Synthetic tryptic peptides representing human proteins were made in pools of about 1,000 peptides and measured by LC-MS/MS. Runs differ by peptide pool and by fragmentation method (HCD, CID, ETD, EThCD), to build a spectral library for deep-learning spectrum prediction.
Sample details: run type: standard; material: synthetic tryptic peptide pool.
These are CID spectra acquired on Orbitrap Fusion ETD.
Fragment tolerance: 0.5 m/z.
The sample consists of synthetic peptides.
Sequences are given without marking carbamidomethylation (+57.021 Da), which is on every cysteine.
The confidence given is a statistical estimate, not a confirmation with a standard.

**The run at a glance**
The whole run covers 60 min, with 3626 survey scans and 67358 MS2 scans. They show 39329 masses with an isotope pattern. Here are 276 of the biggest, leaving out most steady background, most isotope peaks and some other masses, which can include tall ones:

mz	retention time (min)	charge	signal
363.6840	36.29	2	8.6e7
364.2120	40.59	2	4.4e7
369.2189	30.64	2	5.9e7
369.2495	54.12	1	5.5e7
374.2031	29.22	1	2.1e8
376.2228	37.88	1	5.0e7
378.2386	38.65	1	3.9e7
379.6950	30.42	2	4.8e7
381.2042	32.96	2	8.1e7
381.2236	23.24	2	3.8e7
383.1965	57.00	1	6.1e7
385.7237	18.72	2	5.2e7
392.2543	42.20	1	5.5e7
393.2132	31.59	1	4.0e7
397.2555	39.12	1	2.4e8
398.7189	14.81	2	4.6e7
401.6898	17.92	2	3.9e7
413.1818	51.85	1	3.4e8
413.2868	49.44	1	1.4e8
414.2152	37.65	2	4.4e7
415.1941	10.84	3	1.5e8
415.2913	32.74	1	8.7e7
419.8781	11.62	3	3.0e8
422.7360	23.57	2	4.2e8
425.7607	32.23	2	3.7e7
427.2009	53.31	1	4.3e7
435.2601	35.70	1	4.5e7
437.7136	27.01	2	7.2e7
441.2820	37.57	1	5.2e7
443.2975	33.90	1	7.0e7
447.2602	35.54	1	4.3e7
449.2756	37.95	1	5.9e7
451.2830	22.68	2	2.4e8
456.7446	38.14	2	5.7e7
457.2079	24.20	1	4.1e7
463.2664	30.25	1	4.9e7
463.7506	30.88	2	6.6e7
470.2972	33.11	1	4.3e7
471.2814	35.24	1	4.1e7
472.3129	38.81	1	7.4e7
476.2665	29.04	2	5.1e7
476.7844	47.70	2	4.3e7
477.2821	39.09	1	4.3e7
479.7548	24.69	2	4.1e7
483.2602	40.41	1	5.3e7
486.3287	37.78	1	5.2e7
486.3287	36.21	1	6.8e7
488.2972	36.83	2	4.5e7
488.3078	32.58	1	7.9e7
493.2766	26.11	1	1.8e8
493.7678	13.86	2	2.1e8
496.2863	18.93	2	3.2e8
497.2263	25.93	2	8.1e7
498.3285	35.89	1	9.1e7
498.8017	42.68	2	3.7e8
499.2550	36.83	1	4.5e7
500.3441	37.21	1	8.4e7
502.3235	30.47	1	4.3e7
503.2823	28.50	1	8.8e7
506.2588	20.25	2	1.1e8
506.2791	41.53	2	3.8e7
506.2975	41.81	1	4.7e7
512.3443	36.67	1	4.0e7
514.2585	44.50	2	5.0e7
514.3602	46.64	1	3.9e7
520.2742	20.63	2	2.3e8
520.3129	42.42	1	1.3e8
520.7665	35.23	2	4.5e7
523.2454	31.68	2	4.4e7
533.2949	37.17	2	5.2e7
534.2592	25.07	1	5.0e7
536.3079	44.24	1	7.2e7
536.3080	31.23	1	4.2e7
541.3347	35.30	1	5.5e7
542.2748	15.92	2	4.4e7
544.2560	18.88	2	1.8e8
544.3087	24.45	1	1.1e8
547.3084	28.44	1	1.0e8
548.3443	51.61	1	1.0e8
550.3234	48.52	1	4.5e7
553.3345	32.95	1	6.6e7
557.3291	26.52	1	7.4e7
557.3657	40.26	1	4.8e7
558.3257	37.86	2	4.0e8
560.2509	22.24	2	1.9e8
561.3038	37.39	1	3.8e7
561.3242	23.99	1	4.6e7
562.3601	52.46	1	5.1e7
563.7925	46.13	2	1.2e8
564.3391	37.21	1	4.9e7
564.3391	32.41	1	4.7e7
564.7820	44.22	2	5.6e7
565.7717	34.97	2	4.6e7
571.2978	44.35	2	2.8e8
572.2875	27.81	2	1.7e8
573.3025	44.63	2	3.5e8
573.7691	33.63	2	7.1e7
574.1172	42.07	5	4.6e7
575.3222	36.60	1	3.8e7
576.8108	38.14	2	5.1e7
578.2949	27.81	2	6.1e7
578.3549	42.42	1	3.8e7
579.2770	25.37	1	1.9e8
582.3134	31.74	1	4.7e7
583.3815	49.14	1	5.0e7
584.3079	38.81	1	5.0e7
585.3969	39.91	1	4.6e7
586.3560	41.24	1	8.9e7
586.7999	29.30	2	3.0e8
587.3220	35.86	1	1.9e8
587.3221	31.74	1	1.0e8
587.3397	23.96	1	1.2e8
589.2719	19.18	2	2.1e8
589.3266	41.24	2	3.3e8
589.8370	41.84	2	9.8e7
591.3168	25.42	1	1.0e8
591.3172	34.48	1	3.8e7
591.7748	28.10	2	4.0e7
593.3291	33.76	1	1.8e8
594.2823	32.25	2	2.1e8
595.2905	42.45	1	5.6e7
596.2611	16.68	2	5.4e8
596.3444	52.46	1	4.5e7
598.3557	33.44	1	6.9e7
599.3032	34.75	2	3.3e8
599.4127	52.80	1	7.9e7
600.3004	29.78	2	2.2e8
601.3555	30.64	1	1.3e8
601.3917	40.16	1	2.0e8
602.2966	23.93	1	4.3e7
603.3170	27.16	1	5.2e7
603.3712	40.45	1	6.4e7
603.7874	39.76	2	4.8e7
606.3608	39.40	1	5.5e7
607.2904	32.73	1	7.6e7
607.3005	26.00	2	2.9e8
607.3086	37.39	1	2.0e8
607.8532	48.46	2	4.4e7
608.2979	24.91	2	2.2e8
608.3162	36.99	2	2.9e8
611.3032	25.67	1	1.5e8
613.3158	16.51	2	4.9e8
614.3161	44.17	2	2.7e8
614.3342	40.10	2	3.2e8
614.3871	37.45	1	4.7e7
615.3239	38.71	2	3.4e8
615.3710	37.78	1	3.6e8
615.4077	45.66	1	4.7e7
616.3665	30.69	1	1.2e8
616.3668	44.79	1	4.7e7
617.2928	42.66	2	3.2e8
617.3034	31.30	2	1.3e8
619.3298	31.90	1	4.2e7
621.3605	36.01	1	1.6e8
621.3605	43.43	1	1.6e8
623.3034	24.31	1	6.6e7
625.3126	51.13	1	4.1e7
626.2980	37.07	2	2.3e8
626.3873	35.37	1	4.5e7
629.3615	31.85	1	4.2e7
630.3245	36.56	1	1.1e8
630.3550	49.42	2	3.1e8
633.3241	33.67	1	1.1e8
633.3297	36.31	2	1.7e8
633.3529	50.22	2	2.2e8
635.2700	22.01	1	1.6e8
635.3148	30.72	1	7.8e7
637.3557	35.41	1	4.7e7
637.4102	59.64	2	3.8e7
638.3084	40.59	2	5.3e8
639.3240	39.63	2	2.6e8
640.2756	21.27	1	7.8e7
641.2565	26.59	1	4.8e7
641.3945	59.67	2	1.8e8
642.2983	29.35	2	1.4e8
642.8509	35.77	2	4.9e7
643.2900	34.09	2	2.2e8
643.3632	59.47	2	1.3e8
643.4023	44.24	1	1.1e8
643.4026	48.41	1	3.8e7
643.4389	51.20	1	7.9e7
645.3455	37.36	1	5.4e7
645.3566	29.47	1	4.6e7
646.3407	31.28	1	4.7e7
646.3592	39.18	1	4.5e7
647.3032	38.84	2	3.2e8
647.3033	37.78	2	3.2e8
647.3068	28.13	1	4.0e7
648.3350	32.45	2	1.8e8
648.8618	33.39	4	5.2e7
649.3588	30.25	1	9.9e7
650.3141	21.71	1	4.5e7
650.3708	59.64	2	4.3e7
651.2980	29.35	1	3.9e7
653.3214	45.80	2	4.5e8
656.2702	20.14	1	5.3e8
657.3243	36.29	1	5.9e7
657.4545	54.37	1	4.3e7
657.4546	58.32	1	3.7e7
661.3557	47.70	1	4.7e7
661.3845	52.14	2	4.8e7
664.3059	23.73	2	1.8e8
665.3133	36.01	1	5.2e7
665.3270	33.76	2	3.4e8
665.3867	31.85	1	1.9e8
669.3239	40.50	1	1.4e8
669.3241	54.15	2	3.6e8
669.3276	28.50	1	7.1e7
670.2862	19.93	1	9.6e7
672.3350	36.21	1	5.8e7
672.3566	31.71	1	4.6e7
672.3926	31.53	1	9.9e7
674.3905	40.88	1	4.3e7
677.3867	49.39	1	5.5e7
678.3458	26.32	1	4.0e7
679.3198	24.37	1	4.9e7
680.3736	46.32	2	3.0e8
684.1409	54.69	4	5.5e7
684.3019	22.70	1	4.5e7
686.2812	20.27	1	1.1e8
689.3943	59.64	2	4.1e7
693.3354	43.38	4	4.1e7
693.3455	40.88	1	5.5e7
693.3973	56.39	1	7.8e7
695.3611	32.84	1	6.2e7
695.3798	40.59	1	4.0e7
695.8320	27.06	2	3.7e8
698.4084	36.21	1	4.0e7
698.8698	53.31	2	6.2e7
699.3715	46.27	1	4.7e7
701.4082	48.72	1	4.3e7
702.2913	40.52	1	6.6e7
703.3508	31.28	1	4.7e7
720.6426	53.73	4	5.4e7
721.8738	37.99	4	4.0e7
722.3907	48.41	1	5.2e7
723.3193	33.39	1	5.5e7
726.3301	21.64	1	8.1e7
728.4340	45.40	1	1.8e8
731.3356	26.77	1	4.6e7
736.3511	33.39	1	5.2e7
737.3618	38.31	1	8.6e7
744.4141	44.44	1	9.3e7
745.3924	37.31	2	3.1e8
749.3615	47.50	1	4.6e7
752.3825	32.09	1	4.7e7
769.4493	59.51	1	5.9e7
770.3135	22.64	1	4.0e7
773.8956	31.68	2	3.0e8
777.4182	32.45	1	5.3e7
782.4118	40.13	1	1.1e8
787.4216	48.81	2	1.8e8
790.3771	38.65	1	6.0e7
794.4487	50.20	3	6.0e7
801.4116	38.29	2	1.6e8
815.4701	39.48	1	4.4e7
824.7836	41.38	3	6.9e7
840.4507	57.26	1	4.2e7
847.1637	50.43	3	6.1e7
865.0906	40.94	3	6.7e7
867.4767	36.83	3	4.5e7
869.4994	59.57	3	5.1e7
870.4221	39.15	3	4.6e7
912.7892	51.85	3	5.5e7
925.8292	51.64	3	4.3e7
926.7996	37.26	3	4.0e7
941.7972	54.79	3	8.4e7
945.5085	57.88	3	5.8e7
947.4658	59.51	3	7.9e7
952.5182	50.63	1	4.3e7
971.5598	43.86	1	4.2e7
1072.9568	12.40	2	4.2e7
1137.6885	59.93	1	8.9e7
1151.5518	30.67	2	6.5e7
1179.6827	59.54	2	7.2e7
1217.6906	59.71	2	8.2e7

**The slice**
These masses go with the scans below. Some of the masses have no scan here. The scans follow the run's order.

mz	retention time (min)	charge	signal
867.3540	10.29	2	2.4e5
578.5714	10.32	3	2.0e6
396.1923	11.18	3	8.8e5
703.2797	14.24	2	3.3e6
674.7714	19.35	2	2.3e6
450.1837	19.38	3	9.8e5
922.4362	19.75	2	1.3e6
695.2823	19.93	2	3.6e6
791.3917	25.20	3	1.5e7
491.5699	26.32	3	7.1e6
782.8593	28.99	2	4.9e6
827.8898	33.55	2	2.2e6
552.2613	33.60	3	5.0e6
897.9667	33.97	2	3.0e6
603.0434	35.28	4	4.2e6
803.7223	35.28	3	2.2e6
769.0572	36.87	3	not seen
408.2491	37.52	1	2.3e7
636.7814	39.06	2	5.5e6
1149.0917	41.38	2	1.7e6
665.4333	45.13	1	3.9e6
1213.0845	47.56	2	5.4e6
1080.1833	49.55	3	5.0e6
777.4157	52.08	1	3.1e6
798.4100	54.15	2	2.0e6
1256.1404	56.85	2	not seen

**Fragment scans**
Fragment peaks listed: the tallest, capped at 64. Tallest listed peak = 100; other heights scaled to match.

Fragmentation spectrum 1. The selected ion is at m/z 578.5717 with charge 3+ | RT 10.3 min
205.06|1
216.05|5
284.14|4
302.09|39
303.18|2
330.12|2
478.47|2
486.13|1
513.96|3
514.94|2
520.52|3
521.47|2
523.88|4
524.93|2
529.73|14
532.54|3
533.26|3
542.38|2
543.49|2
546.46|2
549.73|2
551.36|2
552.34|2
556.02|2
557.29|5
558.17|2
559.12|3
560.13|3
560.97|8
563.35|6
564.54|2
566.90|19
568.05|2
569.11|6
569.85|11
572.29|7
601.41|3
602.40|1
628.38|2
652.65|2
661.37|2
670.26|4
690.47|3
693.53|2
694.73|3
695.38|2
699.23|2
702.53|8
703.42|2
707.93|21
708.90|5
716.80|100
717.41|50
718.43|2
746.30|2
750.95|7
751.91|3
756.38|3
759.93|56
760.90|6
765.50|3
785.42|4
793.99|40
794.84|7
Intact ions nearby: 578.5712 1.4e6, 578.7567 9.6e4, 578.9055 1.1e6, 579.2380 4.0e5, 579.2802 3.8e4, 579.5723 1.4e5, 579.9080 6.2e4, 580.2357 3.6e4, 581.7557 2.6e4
Assigned peaks: 302.09 [y3 +PGE], 601.41 [y11++], 759.93 [y14++ +DSD], 216.05 [b2 +SQ], 670.26 [b6], 716.80 [b13++], 793.99 [b15++ +PG], 529.73 [b15+++], 284.14 [y3-H2O], 707.93 [b13-H2O++]
Leading candidate: SQDSDHPPSHDTQPGE (high, 99%)

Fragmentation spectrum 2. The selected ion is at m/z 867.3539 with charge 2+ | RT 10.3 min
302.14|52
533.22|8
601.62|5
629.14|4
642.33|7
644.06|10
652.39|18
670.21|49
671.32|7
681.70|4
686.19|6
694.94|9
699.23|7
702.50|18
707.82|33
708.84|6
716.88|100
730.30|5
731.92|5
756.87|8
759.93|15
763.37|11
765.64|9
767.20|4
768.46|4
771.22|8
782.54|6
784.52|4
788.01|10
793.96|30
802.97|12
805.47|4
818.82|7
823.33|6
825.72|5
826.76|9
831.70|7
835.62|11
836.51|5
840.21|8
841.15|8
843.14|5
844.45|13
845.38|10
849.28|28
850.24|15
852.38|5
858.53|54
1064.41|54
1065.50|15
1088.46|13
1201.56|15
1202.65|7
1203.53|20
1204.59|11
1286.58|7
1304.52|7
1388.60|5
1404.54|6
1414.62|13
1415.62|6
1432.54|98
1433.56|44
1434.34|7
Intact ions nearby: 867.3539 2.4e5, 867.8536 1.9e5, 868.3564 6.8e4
Same neutral mass as scan 1, in a different charge state and at about the same time. Shared peaks include that scan's b6, b13++, b15++, y3 and y14++.
Assigned peaks: 302.14 [y3 +PGE], 1064.41 [y10], 1201.56 [y11 +H], 702.50 [y13++ +SD], 759.93 [y14++ +D], 533.22 [b5], 670.21 [b6 +H], 767.20 [b7 +P], 1088.46 [b10 +PSH], 1203.53 [b11 +D], 1304.52 [b12 +T], 1432.54 [b13 +Q], 716.88 [b13++], 793.96 [b15++ +PG], 852.38 [y8-H2O], 1286.58 [b12-H2O], 1414.62 [b13-H2O], 642.33 [a6], 1404.54 [a13], 858.53 [precursor-H2O++], 671.32 [b6 iso1], 1065.50 [y10 iso1], 1202.65 [y11 iso1], 1204.59 [b11 iso1], 1433.56 [b13 iso1]
Leading candidate: SQDSDHPPSHDTQPGE (high, 99%)

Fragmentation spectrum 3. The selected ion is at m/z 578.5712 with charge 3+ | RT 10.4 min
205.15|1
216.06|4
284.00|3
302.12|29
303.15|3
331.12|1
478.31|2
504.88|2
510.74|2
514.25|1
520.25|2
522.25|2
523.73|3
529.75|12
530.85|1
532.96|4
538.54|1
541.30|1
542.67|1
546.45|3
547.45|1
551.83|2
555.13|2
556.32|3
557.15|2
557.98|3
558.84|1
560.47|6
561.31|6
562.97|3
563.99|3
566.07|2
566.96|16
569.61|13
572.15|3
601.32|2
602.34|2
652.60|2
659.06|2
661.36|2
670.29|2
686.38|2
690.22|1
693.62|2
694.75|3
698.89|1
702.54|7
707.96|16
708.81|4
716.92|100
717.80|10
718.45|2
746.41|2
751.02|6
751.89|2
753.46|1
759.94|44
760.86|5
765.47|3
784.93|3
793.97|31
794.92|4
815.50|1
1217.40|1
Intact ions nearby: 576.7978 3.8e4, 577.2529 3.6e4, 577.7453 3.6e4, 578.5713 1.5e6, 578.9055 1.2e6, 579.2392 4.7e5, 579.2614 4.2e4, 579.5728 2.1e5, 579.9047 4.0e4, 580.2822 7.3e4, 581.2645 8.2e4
Same neutral mass as scan 2, in a different charge state and at about the same time. Recurring here: scan 2's b13++, b15++, y3, y13++ and y14++.
Assigned peaks: 302.12 [y3 +PGE], 702.54 [y13++], 759.94 [y14++ +D], 216.06 [b2 +SQ], 602.34 [b11++], 716.92 [b13++ +TQ], 793.97 [b15++ +PG], 529.75 [b15+++], 284.00 [y3-H2O], 707.96 [b13-H2O++], 784.93 [b15-H2O++]
Leading candidate: SQDSDHPPSHDTQPGE (high, 99%)

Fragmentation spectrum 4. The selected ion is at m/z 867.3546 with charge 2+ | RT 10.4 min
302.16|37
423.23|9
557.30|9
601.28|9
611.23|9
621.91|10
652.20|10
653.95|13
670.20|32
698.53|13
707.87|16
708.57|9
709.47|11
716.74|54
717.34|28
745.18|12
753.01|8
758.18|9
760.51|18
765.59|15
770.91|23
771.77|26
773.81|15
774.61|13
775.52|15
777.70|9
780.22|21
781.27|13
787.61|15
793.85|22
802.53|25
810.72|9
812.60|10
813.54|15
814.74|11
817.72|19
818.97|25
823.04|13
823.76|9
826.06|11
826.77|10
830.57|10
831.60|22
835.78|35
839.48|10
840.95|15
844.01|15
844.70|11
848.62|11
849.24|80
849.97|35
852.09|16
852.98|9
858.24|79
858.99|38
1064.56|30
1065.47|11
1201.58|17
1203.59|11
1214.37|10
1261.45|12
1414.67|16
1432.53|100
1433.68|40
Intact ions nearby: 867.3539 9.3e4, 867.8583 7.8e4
The same neutral mass as scan 1, at another charge and at about the same time. Shared peaks include scan 1's b6, b13++, y3 and y11++.
Assigned peaks: 302.16 [y3 +PGE], 1064.56 [y10], 1201.58 [y11 +H], 601.28 [y11++], 670.20 [b6], 1203.59 [b11], 1432.53 [b13 +TQ], 716.74 [b13++], 652.20 [b6-H2O], 1414.67 [b13-H2O], 858.24 [precursor-H2O++], 1065.47 [y10 iso1], 1433.68 [b13 iso1]
Leading candidate: SQDSDHPPSHDTQPGE (fairly high, 90%)

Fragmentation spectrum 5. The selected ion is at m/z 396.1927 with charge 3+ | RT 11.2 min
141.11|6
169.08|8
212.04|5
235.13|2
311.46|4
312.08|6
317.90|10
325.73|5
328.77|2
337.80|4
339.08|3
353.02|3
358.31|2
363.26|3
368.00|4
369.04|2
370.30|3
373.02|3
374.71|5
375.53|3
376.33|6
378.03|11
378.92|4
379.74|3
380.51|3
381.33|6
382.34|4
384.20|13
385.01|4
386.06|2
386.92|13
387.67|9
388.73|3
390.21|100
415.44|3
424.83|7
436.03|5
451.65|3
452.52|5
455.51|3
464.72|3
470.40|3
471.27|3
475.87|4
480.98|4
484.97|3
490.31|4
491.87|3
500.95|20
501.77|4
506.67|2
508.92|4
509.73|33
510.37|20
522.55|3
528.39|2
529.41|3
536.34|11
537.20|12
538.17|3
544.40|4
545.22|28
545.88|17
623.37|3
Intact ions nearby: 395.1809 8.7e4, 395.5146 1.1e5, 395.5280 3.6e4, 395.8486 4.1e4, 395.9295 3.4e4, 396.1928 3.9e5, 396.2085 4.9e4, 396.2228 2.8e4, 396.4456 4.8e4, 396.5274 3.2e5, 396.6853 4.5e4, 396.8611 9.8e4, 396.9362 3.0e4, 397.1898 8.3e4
Assigned peaks: 537.20 [y4], 509.73 [y9++], 545.22 [y10++ +A], 169.08 [b2 +PA], 339.08 [b4 +GL], 500.95 [y9-H2O++], 536.34 [y10-H2O++], 390.21 [precursor-H2O+++], 538.17 [y4 iso1]
Leading candidate: PAGLSSHTCTR (high, 99%)

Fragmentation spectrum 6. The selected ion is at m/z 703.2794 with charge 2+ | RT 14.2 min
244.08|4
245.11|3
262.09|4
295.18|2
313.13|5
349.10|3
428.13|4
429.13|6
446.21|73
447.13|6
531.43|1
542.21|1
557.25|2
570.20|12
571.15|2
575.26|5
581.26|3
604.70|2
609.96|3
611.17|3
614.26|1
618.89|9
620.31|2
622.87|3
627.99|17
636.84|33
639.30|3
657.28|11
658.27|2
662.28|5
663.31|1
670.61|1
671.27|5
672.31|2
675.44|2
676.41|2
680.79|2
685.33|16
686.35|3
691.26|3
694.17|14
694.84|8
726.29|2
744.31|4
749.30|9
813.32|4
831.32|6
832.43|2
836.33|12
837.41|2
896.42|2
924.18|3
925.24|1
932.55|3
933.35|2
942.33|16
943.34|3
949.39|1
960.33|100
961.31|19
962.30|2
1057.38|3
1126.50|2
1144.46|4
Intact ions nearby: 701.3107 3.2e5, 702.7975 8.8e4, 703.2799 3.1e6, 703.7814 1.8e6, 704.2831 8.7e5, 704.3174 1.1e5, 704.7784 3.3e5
Assigned peaks: 262.09 [y2 +QD], 349.10 [y3 +S], 446.21 [y4 +P], 575.26 [y5 +E], 662.28 [y6 +S], 749.30 [y7 +S], 836.33 [y8 +S], 570.20 [b5], 657.28 [b6 +S], 744.31 [b7 +S], 831.32 [b8 +S], 960.33 [b9 +E], 1057.38 [b10 +P], 1144.46 [b11 +S], 636.84 [b12++ +Q], 244.08 [y2-H2O], 428.13 [y4-H2O], 639.30 [b6-H2O], 726.29 [b7-H2O], 813.32 [b8-H2O], 942.33 [b9-H2O], 1126.50 [b11-H2O], 627.99 [b12-H2O++], 694.17 [precursor-H2O++], 447.13 [y4 iso1], 571.15 [b5 iso1], 658.27 [b6 iso1], 663.31 [y6 iso1], 832.43 [b8 iso1], 837.41 [y8 iso1], 943.34 [b9-H2O iso1], 961.31 [b9 iso1]
Leading candidate: GHM[+15.9949]DLSSSEPSQD (high, 99%)

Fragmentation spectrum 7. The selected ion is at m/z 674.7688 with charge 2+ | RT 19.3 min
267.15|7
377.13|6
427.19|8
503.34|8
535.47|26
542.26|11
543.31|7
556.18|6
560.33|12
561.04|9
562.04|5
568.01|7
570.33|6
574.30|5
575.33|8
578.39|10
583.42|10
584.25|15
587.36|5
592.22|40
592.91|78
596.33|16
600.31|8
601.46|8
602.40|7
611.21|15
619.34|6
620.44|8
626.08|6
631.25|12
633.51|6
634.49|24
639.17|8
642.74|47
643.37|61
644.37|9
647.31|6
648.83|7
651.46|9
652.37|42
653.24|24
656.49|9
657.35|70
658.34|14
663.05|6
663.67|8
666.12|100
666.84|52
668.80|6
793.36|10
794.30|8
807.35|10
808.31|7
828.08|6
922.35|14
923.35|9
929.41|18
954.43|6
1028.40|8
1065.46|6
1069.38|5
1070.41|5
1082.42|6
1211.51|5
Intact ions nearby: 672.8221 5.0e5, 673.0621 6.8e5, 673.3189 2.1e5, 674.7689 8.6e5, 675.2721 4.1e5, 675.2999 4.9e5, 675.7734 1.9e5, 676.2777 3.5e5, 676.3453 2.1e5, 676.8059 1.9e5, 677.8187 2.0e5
Assigned peaks: 427.19 [y3 +M[+15.9949]NF], 556.18 [y4 +E], 807.35 [y6 +HN], 954.43 [y7 +F], 1082.42 [y8 +Q], 1211.51 [y9 +E], 267.15 [b2 +HE], 542.26 [b4 +QF], 793.36 [b6 +HN], 922.35 [b7 +E], 1069.38 [b8 +M[+15.9949]], 535.47 [b8++], 592.22 [b9++ +N], 1065.46 [y8-NH3], 377.13 [b3-H2O], 666.12 [precursor-H2O++], 923.35 [b7 iso1]
Leading candidate: HEQFHNEM[+15.9949]NF (fairly high, 90%)

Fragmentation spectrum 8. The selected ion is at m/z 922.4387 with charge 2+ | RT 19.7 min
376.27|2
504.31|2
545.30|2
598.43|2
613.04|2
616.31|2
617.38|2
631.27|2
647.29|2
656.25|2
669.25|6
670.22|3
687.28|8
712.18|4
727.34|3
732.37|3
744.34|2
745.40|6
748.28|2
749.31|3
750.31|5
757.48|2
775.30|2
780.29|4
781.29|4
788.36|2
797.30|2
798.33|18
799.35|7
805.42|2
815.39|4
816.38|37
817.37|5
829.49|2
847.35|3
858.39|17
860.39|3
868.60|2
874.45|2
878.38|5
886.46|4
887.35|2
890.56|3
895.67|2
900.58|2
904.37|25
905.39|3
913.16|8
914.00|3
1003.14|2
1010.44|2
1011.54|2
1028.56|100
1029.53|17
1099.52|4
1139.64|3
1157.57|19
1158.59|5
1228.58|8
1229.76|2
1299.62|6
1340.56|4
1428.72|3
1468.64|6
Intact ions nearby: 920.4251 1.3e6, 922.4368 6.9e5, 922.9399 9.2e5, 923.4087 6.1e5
Assigned peaks: 504.31 [y4], 617.38 [y5 +L], 745.40 [y6 +Q], 874.45 [y7 +E], 1028.56 [y9 +PG], 1157.57 [y10 +E], 1228.58 [y11 +A], 1299.62 [y12 +A], 1428.72 [y13 +E], 687.28 [b7], 816.38 [b8 +E], 1099.52 [b11 +PGE], 1340.56 [b13 +QL], 1468.64 [b14 +Q], 727.34 [y6-H2O], 1010.44 [y9-H2O], 1139.64 [y10-H2O], 669.25 [b7-H2O], 798.33 [b8-H2O], 817.37 [b8 iso1], 1029.53 [y9 iso1], 1158.59 [y10 iso1], 1229.76 [y11 iso1]
Leading candidate: GQTEEAAEPGEQLQTQK (high, 99%)

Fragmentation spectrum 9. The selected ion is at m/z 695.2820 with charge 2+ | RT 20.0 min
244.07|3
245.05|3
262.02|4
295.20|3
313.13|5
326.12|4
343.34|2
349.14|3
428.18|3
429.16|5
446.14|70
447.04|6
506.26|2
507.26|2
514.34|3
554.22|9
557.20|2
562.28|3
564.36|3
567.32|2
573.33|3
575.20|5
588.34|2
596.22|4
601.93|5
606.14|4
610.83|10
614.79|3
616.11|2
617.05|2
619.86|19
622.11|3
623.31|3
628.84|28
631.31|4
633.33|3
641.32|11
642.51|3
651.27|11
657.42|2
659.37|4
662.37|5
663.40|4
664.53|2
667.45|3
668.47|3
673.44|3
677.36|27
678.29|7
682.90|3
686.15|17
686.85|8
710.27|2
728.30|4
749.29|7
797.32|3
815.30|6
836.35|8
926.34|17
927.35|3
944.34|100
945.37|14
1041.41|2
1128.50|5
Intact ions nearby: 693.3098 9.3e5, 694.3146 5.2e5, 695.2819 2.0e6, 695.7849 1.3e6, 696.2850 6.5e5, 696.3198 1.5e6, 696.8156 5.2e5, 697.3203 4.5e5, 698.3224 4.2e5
Against scan 6, this peptide measures about 15.99 Da lighter. Recurring here: that scan's y2, y3, y4, y5, y6, y7 and y8. Shifted by that mass: scan 6's b5 to 554.22, b6 to 641.32, b7 to 728.30, b8 to 815.30, b9 to 944.34.
Assigned peaks: 262.02 [y2 +QD], 349.14 [y3 +S], 446.14 [y4 +P], 575.20 [y5 +E], 662.37 [y6 +S], 749.29 [y7 +S], 836.35 [y8 +S], 326.12 [b3 +GHM], 554.22 [b5 +DL], 641.32 [b6 +S], 728.30 [b7 +S], 815.30 [b8 +S], 944.34 [b9 +E], 1041.41 [b10 +P], 1128.50 [b11 +S], 628.84 [b12++ +Q], 244.07 [y2-H2O], 245.05 [y2-NH3], 428.18 [y4-H2O], 429.16 [y4-NH3], 557.20 [y5-H2O], 623.31 [b6-H2O], 710.27 [b7-H2O], 797.32 [b8-H2O], 926.34 [b9-H2O], 619.86 [b12-H2O++], 686.15 [precursor-H2O++], 447.04 [y4 iso1], 642.51 [b6 iso1], 927.35 [b9-H2O iso1], 945.37 [b9 iso1]
Leading candidate: GHMDLSSSEPSQD (high, 99%)

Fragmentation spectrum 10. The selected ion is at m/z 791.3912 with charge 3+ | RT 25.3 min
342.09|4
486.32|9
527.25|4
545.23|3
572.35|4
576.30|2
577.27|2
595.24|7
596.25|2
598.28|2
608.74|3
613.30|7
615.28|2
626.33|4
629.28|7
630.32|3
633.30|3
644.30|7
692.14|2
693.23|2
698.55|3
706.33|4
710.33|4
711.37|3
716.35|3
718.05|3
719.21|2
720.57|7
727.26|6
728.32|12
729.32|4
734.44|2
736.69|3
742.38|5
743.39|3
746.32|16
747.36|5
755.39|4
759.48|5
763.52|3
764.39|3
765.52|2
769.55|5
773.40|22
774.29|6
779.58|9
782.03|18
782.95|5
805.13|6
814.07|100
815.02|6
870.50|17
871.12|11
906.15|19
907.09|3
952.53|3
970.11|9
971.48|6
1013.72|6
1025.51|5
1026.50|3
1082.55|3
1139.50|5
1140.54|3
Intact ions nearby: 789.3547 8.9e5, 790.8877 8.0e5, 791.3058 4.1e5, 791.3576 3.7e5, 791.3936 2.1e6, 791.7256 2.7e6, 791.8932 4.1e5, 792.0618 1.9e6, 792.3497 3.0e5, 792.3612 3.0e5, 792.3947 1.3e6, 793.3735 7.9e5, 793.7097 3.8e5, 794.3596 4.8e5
Assigned peaks: 706.33 [y6], 971.48 [y9 +PPA], 486.32 [y9++], 814.07 [y16++], 870.50 [y17++ +L], 906.15 [y18++ +A], 970.11 [y19++ +Q], 1013.72 [y20++ +S], 633.30 [b7], 746.32 [b8 +L], 615.28 [b7-H2O], 747.36 [b8 iso1]
Leading candidate: GSDSSQALPGQQGTSPPARPHSPL (fairly high, 90%)

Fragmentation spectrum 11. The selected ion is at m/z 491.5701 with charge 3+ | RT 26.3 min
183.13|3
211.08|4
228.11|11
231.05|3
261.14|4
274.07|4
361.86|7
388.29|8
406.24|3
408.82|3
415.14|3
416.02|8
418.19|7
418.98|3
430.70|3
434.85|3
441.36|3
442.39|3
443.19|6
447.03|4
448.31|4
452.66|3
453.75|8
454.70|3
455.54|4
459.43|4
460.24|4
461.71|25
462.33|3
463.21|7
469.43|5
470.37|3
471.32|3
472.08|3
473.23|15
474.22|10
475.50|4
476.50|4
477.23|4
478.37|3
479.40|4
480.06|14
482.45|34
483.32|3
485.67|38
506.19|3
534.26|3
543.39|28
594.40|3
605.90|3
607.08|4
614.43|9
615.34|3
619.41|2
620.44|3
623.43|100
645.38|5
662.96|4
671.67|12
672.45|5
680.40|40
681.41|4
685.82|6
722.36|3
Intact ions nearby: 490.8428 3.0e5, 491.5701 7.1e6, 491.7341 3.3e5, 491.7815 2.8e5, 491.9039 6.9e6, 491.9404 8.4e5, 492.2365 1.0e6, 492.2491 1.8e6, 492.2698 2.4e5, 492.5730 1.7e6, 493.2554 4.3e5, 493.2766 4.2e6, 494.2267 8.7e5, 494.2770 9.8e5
Assigned peaks: 441.36 [y4], 722.36 [y7 +SGH], 461.71 [y9++ +SL], 543.39 [y10++ +Y], 623.43 [y11++ +C], 680.40 [y12++ +N], 228.11 [b2 +LN], 388.29 [b3 +C], 614.43 [y11-H2O++], 671.67 [y12-H2O++ or y12-NH3++], 485.67 [precursor-H2O+++]
Leading candidate: LNCYSLSGHTALH (high, 99%)

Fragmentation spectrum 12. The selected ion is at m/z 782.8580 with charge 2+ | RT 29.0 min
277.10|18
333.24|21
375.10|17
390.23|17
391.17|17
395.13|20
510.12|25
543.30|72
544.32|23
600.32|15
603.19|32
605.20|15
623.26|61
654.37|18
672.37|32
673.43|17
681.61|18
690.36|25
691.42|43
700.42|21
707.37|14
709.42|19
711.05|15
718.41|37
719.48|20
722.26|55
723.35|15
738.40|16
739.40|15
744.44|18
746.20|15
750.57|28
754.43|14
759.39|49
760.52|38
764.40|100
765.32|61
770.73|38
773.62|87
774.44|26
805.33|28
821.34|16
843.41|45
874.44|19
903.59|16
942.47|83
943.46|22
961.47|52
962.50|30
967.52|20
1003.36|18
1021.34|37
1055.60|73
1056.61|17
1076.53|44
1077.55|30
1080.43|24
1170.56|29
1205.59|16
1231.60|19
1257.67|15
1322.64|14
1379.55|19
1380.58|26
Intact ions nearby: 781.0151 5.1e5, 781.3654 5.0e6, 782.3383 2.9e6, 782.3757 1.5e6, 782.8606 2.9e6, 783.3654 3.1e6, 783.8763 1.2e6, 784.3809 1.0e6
Assigned peaks: 395.13 [y3 +SCE], 510.12 [y4 +D], 623.26 [y5 +L], 722.26 [y6 +V], 821.34 [y7 +V], 1080.43 [y10 +DGS], 1322.64 [y12 +IE], 600.32 [b5], 744.44 [b7 +GS], 843.41 [b8 +V], 942.47 [b9 +V], 1055.60 [b10 +L], 1170.56 [b11 +D], 1257.67 [b12 +S], 709.42 [b13++ +C], 605.20 [y5-H2O], 773.62 [precursor-H2O++], 723.35 [y6 iso1], 943.46 [b9 iso1], 1056.61 [b10 iso1]
Leading candidate: NKIEDGSVVLDSCE (high, 99%)

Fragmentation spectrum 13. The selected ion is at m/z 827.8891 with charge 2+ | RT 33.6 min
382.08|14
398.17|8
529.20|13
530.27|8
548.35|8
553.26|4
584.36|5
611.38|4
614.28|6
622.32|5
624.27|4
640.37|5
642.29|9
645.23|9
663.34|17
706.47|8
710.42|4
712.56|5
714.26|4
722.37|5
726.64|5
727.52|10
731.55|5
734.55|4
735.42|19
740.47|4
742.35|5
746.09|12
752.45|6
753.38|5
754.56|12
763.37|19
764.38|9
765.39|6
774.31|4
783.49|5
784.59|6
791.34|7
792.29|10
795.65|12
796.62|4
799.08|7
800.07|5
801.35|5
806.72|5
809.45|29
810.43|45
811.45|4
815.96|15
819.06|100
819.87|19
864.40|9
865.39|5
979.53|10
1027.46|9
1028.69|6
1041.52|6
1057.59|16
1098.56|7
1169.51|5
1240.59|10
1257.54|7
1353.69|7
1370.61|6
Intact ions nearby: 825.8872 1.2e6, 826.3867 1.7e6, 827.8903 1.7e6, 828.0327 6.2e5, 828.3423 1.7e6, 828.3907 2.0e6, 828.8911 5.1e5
Assigned peaks: 398.17 [y3 +IHE], 614.28 [y5 +TD], 727.52 [y6 +I], 864.40 [y7 +H], 1027.46 [y8 +Y], 1098.56 [y9 +A], 1169.51 [y10 +A], 706.47 [y12++ +LE], 791.34 [b7], 1041.52 [b9 +HI], 1257.54 [b11 +TD], 1370.61 [b12 +I], 754.56 [b13++ +H], 611.38 [b6-NH3], 774.31 [b7-NH3], 1240.59 [b11-NH3], 1353.69 [b12-NH3], 529.20 [a5], 763.37 [a7], 819.06 [precursor-H2O++], 865.39 [y7 iso1]
Leading candidate: QDLEAAYHITDIHE (high, 99%)

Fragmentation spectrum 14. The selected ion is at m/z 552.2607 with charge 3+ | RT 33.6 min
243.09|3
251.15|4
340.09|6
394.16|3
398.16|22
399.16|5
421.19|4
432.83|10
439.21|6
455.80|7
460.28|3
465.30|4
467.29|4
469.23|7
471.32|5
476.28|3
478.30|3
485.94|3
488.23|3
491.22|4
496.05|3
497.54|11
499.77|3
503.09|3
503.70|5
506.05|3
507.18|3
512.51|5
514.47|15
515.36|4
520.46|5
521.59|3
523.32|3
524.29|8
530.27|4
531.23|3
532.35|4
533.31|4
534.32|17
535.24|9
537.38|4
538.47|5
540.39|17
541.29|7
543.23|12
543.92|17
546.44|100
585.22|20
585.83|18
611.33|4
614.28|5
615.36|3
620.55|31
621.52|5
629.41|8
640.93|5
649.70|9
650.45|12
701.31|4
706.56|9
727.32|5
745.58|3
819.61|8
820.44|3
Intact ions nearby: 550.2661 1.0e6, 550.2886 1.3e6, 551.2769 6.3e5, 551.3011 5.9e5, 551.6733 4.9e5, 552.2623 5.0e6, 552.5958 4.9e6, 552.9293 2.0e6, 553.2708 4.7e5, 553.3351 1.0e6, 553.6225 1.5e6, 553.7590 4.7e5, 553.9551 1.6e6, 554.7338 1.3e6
Same neutral mass as scan 13, at another charge and at about the same time. Recurring here: that scan's y3, y5, y6 and y12++.
Assigned peaks: 398.16 [y3 +IHE], 614.28 [y5 +TD], 727.32 [y6 +I], 432.83 [y7++ +H], 514.47 [y8++ +Y], 585.22 [y10++ +AA], 649.70 [y11++ +E], 706.56 [y12++ +L], 629.41 [b11++], 620.55 [b11-H2O++], 546.44 [precursor-H2O+++], 399.16 [y3 iso1]
Leading candidate: QDLEAAYHITDIHE (high, 99%)

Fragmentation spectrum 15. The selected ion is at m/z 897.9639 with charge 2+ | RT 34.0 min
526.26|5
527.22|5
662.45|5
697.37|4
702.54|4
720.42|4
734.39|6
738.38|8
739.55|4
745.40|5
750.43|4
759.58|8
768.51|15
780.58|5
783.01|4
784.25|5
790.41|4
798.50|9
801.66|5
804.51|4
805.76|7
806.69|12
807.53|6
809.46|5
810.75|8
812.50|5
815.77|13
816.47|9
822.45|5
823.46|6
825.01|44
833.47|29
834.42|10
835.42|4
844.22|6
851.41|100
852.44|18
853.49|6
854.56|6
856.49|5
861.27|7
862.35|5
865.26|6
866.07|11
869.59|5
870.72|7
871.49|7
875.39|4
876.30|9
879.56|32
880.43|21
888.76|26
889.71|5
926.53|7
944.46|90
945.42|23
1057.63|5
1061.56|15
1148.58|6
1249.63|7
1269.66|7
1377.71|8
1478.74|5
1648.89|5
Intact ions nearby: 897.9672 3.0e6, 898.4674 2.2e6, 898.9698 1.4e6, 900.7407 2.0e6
Assigned peaks: 734.39 [y7], 944.46 [y9 +PL], 1057.63 [y10 +I], 1269.66 [y12 +PD], 526.26 [b5], 738.38 [b7 +PD], 851.41 [b8 +I], 1061.56 [b10 +PL], 1148.58 [b11 +S], 1249.63 [b12 +T], 1377.71 [b13 +Q], 1478.74 [b14 +T], 768.51 [b15++ +G], 1648.89 [b16 +I], 825.01 [b16++], 926.53 [y9-H2O], 720.42 [b7-H2O], 833.47 [b8-H2O], 823.46 [a8], 888.76 [precursor-H2O++], 739.55 [b7 iso1], 834.42 [b8-H2O iso1], 852.44 [b8 iso1], 945.42 [y9 iso1]
Leading candidate: ISHTSPDIPLSTQTGIQ (high, 99%)

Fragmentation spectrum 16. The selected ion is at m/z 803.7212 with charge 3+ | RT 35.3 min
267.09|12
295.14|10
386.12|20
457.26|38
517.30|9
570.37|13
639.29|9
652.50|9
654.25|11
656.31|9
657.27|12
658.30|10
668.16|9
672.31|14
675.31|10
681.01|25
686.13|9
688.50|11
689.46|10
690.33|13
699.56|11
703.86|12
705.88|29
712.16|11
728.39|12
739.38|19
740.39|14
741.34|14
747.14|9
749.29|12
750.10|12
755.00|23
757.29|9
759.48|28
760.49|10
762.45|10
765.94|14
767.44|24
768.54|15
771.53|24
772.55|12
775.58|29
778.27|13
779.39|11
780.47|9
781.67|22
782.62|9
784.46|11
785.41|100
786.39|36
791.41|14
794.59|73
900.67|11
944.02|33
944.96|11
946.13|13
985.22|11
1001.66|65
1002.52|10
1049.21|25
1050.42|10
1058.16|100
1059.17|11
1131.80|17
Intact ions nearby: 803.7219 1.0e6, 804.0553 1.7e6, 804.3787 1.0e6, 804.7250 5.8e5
Assigned peaks: 762.45 [y7], 652.50 [y12++], 681.01 [y13++ +G], 900.67 [y17++], 944.02 [y18++ +S], 1001.66 [y19++ +D], 1058.16 [y20++ +I], 295.14 [b2 +FF], 946.13 [b17++], 267.09 [a2]
Leading candidate: FFIDSCAAHGPPTFVKDSAVDK (high, 99%)

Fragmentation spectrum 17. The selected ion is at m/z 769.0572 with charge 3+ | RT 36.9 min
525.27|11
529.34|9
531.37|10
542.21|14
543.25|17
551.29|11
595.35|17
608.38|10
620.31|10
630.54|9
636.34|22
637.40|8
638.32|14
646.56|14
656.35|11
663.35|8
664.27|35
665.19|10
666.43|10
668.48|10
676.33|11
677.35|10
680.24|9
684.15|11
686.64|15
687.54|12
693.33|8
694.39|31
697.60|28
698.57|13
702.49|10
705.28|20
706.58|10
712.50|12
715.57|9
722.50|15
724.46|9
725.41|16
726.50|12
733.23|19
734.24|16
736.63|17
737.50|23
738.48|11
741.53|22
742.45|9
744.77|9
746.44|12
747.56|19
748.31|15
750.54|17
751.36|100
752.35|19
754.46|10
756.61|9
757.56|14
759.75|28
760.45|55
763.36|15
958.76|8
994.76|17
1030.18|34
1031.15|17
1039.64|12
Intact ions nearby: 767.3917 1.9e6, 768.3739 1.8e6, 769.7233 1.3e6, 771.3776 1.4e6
Assigned peaks: nothing assigned
Leading candidate: no reliable match

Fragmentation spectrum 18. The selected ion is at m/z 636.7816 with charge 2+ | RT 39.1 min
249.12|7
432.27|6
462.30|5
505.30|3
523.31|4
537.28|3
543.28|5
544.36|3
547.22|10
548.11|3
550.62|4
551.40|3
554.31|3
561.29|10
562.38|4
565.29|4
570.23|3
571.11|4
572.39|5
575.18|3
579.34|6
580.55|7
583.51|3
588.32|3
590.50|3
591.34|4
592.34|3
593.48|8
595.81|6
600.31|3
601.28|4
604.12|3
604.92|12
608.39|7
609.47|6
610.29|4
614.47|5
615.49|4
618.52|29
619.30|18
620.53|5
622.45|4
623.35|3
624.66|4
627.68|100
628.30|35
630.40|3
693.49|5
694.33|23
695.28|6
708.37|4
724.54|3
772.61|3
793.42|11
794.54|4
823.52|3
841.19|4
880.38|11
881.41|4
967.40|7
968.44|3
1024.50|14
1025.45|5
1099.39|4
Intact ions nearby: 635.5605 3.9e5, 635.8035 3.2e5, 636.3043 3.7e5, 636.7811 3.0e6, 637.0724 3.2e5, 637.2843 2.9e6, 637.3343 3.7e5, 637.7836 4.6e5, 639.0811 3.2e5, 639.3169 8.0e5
Assigned peaks: 432.27 [y3 +YIH], 547.22 [y4 +D], 694.33 [y5 +F], 793.42 [y6 +V], 880.38 [y7 +S], 967.40 [y8 +S], 1024.50 [y9 +G], 249.12 [b2 +M[+15.9949]T], 579.34 [b6], 561.29 [b6-H2O], 708.37 [b7-H2O], 627.68 [precursor-H2O++], 548.11 [y4 iso1], 562.38 [b6-H2O iso1], 695.28 [y5 iso1], 794.54 [y6 iso1], 881.41 [y7 iso1], 968.44 [y8 iso1], 1025.45 [y9 iso1]
Leading candidate: M[+15.9949]TGSSVFDYIH (high, 99%)

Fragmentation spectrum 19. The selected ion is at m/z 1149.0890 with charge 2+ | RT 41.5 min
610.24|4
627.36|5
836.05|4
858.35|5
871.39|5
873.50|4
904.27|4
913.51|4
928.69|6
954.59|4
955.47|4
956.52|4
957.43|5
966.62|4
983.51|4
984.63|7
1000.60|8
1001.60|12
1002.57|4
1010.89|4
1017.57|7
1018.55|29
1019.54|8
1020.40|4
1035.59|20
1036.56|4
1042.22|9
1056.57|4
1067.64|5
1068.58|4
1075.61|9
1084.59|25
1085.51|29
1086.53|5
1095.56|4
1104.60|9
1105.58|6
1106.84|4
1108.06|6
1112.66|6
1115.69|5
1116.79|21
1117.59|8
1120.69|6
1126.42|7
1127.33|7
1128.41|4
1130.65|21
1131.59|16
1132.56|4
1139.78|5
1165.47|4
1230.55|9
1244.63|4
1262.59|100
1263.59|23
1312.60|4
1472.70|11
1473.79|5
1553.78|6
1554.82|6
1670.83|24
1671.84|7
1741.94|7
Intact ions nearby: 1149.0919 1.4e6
Assigned peaks: 858.35 [y8], 1165.47 [y11 +PPI], 1262.59 [y12 +P], 1472.70 [y14 +PI], 1670.83 [y16 +PT], 836.05 [y16++], 1741.94 [y17 +A], 871.39 [y17++], 1042.22 [y20++ +NLN], 627.36 [b6], 1035.59 [b10], 1075.61 [b21++], 1244.63 [y12-H2O], 610.24 [b6-NH3], 1017.57 [b10-H2O], 1018.55 [b10-NH3], 1115.69 [b11-NH3], 1104.60 [a11], 1019.54 [b10-NH3 iso1], 1036.56 [b10 iso1], 1263.59 [y12 iso1], 1473.79 [y14 iso1], 1671.84 [y16 iso1]
Leading candidate: TLNLNAPTPIPPPITSHAGQEE (high, 99%)

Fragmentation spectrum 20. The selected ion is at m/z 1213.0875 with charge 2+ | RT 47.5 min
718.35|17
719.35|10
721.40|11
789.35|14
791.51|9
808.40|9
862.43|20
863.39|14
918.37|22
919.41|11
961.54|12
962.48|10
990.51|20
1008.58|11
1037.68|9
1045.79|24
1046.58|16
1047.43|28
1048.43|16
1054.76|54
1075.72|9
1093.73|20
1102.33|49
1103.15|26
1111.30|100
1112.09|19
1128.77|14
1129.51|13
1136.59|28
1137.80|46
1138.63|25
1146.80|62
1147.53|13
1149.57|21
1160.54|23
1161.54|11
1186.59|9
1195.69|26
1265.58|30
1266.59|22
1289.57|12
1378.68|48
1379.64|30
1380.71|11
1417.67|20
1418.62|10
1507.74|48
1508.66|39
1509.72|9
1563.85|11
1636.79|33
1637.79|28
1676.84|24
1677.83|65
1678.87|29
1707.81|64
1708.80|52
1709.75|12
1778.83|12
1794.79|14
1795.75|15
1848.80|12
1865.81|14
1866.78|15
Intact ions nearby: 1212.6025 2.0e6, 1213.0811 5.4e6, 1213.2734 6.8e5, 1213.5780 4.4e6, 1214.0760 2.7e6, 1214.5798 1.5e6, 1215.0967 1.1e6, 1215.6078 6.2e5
Assigned peaks: 718.35 [y7], 789.35 [y8 +A], 918.37 [y9 +E], 1047.43 [y10 +E], 1160.54 [y11 +L], 1289.57 [y12 +E], 1417.67 [y13 +Q], 721.40 [b6], 808.40 [b7 +S], 1008.58 [b9 +SL], 1136.59 [b10 +Q], 1265.58 [b11 +E], 1378.68 [b12 +L], 1507.74 [b13 +E], 1636.79 [b14 +E], 1707.81 [b15 +A], 1794.79 [b16 +S], 1865.81 [b17 +A], 1054.76 [b19++ +NQ], 1111.30 [b20++ +I], 990.51 [b9-H2O], 1848.80 [b17-NH3], 1146.80 [b21++ or y21-H2O++], 719.35 [y7 iso1], 919.41 [y9 iso1], 1048.43 [y10 iso1], 1161.54 [y11 iso1], 1266.59 [b11 iso1], 1379.64 [b12 iso1], 1418.62 [y13 iso1], 1508.66 [b13 iso1], 1637.79 [b14 iso1], 1708.80 [b15 iso1], 1795.75 [b16 iso1], 1866.78 [b17 iso1]
Leading candidate: DVQHLQSSLQELEEASANQIAD (fairly high, 90%)

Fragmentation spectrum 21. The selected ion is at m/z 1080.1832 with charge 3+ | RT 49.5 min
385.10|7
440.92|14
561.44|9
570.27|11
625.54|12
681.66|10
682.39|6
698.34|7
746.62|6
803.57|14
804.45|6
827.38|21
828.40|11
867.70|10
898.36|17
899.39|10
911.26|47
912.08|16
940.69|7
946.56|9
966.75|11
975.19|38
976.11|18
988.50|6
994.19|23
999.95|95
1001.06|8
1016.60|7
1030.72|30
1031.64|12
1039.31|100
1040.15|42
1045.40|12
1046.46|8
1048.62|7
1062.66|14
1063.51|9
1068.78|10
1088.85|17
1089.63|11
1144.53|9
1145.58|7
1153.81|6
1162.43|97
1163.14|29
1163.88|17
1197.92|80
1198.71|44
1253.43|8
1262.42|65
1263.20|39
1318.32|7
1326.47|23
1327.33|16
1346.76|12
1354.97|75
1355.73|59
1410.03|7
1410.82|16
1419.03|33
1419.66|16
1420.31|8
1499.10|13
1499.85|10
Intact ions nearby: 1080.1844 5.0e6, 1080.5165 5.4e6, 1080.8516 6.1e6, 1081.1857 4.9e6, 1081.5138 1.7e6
Assigned peaks: 440.92 [y6++], 561.44 [y8++ +QI], 625.54 [y9++ +Q], 746.62 [y11++ +EL], 803.57 [y12++ +N], 867.70 [y13++ +Q], 911.26 [y14++ +S], 975.19 [y15++ +Q], 1039.31 [y16++ +Q], 1088.85 [y17++ +V], 1197.92 [y19++ +AF], 1262.42 [y20++ +E], 1326.47 [y21++ +Q], 1354.97 [y22++ +G], 1419.03 [y23++ +Q], 1499.10 [y24++ +C], 999.95 [y24+++], 385.10 [b3-H2O], 570.27 [b5-H2O], 698.34 [b6-H2O], 827.38 [b7-H2O], 898.36 [b8-H2O], 1045.40 [b9-H2O], 1144.53 [b10-H2O], 1162.43 [b10 or y18++], 828.40 [b7-H2O iso1]
Leading candidate: ELCQGQEAFVQQSQNELQQIRLCFER (high, 99%)

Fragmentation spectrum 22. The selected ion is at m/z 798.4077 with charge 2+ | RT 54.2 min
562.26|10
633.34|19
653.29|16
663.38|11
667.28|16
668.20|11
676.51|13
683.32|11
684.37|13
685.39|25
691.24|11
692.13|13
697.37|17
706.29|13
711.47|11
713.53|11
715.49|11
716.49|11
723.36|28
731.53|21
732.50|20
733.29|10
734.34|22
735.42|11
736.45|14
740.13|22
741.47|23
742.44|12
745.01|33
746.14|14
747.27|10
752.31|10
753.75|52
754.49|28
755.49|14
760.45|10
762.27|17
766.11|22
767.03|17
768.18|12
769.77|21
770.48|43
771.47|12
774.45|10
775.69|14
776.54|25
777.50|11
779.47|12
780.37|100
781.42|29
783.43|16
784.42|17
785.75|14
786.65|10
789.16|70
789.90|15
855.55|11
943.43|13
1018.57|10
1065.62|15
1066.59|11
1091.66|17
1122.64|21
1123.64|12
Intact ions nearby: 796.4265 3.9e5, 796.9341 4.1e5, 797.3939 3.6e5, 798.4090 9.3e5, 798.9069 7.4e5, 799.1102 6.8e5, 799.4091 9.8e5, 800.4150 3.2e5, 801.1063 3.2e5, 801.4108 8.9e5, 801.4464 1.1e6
Assigned peaks: 653.29 [y6], 784.42 [y7 +M], 855.55 [y8 +A], 1065.62 [y10 +PL], 1122.64 [y11 +G], 943.43 [b9], 753.75 [b14++], 723.36 [b7-H2O], 789.16 [precursor-H2O++], 1066.59 [y10 iso1], 1123.64 [y11 iso1]
Leading candidate: DETQGPLAMTVHLLA (high, 99%)

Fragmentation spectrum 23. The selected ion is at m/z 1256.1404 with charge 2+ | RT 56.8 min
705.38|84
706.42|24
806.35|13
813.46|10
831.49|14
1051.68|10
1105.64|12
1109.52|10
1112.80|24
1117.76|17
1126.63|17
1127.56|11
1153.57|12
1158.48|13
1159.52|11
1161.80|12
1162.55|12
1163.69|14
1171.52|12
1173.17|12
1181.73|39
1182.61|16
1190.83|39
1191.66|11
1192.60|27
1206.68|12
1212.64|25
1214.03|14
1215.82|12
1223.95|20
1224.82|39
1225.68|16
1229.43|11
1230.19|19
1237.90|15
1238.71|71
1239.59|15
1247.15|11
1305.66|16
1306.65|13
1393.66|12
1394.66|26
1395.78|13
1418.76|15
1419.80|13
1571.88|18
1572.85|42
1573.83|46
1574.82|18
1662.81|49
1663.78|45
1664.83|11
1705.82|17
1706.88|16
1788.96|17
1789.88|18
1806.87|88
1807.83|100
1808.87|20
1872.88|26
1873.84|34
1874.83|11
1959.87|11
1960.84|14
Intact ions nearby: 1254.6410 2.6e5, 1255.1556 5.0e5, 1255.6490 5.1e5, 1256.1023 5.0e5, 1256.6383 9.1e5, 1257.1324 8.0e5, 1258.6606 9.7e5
Assigned peaks: 705.38 [y6], 806.35 [y7 +T], 1158.48 [y10 +HNT], 1305.66 [y11 +F], 1418.76 [y12 +I], 1662.81 [y14 +PF], 1872.88 [y16 +PL], 1959.87 [y17 +S], 1112.80 [y19++ +YT], 1206.68 [b11], 1705.82 [b15], 1806.87 [b16 +T], 1126.63 [b20++], 1190.83 [b21++ +Q], 831.49 [b8-H2O], 1247.15 [precursor-H2O++], 706.42 [y6 iso1], 1159.52 [y10 iso1], 1306.65 [y11 iso1], 1419.80 [y12 iso1], 1663.78 [y14 iso1], 1706.88 [b15 iso1], 1807.83 [b16 iso1], 1873.84 [y16 iso1], 1960.84 [y17 iso1]
Leading candidate: TSVYTSPLPFIFHNTTPSFNQL (fairly high, 90%)

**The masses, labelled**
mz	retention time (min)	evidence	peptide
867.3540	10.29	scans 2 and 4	SQDSDHPPSHDTQPGE
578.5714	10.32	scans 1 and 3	SQDSDHPPSHDTQPGE
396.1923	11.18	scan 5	PAGLSSHTCTR
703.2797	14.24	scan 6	GHM[+15.9949]DLSSSEPSQD
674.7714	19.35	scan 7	HEQFHNEM[+15.9949]NF
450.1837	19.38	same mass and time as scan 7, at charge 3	HEQFHNEM[+15.9949]NF
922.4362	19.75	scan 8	GQTEEAAEPGEQLQTQK
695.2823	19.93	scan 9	GHMDLSSSEPSQD
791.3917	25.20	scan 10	GSDSSQALPGQQGTSPPARPHSPL
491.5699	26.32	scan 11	LNCYSLSGHTALH
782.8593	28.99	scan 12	NKIEDGSVVLDSCE
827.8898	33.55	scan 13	QDLEAAYHITDIHE
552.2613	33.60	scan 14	QDLEAAYHITDIHE
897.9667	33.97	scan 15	ISHTSPDIPLSTQTGIQ
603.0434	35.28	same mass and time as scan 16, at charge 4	FFIDSCAAHGPPTFVKDSAVDK
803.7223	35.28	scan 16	FFIDSCAAHGPPTFVKDSAVDK
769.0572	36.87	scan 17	unknown
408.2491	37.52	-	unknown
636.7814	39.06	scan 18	M[+15.9949]TGSSVFDYIH
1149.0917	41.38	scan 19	TLNLNAPTPIPPPITSHAGQEE
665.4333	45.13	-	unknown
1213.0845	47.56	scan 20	DVQHLQSSLQELEEASANQIAD
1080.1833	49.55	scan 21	ELCQGQEAFVQQSQNELQQIRLCFER
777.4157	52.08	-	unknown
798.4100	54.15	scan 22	DETQGPLAMTVHLLA
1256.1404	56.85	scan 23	TSVYTSPLPFIFHNTTPSFNQL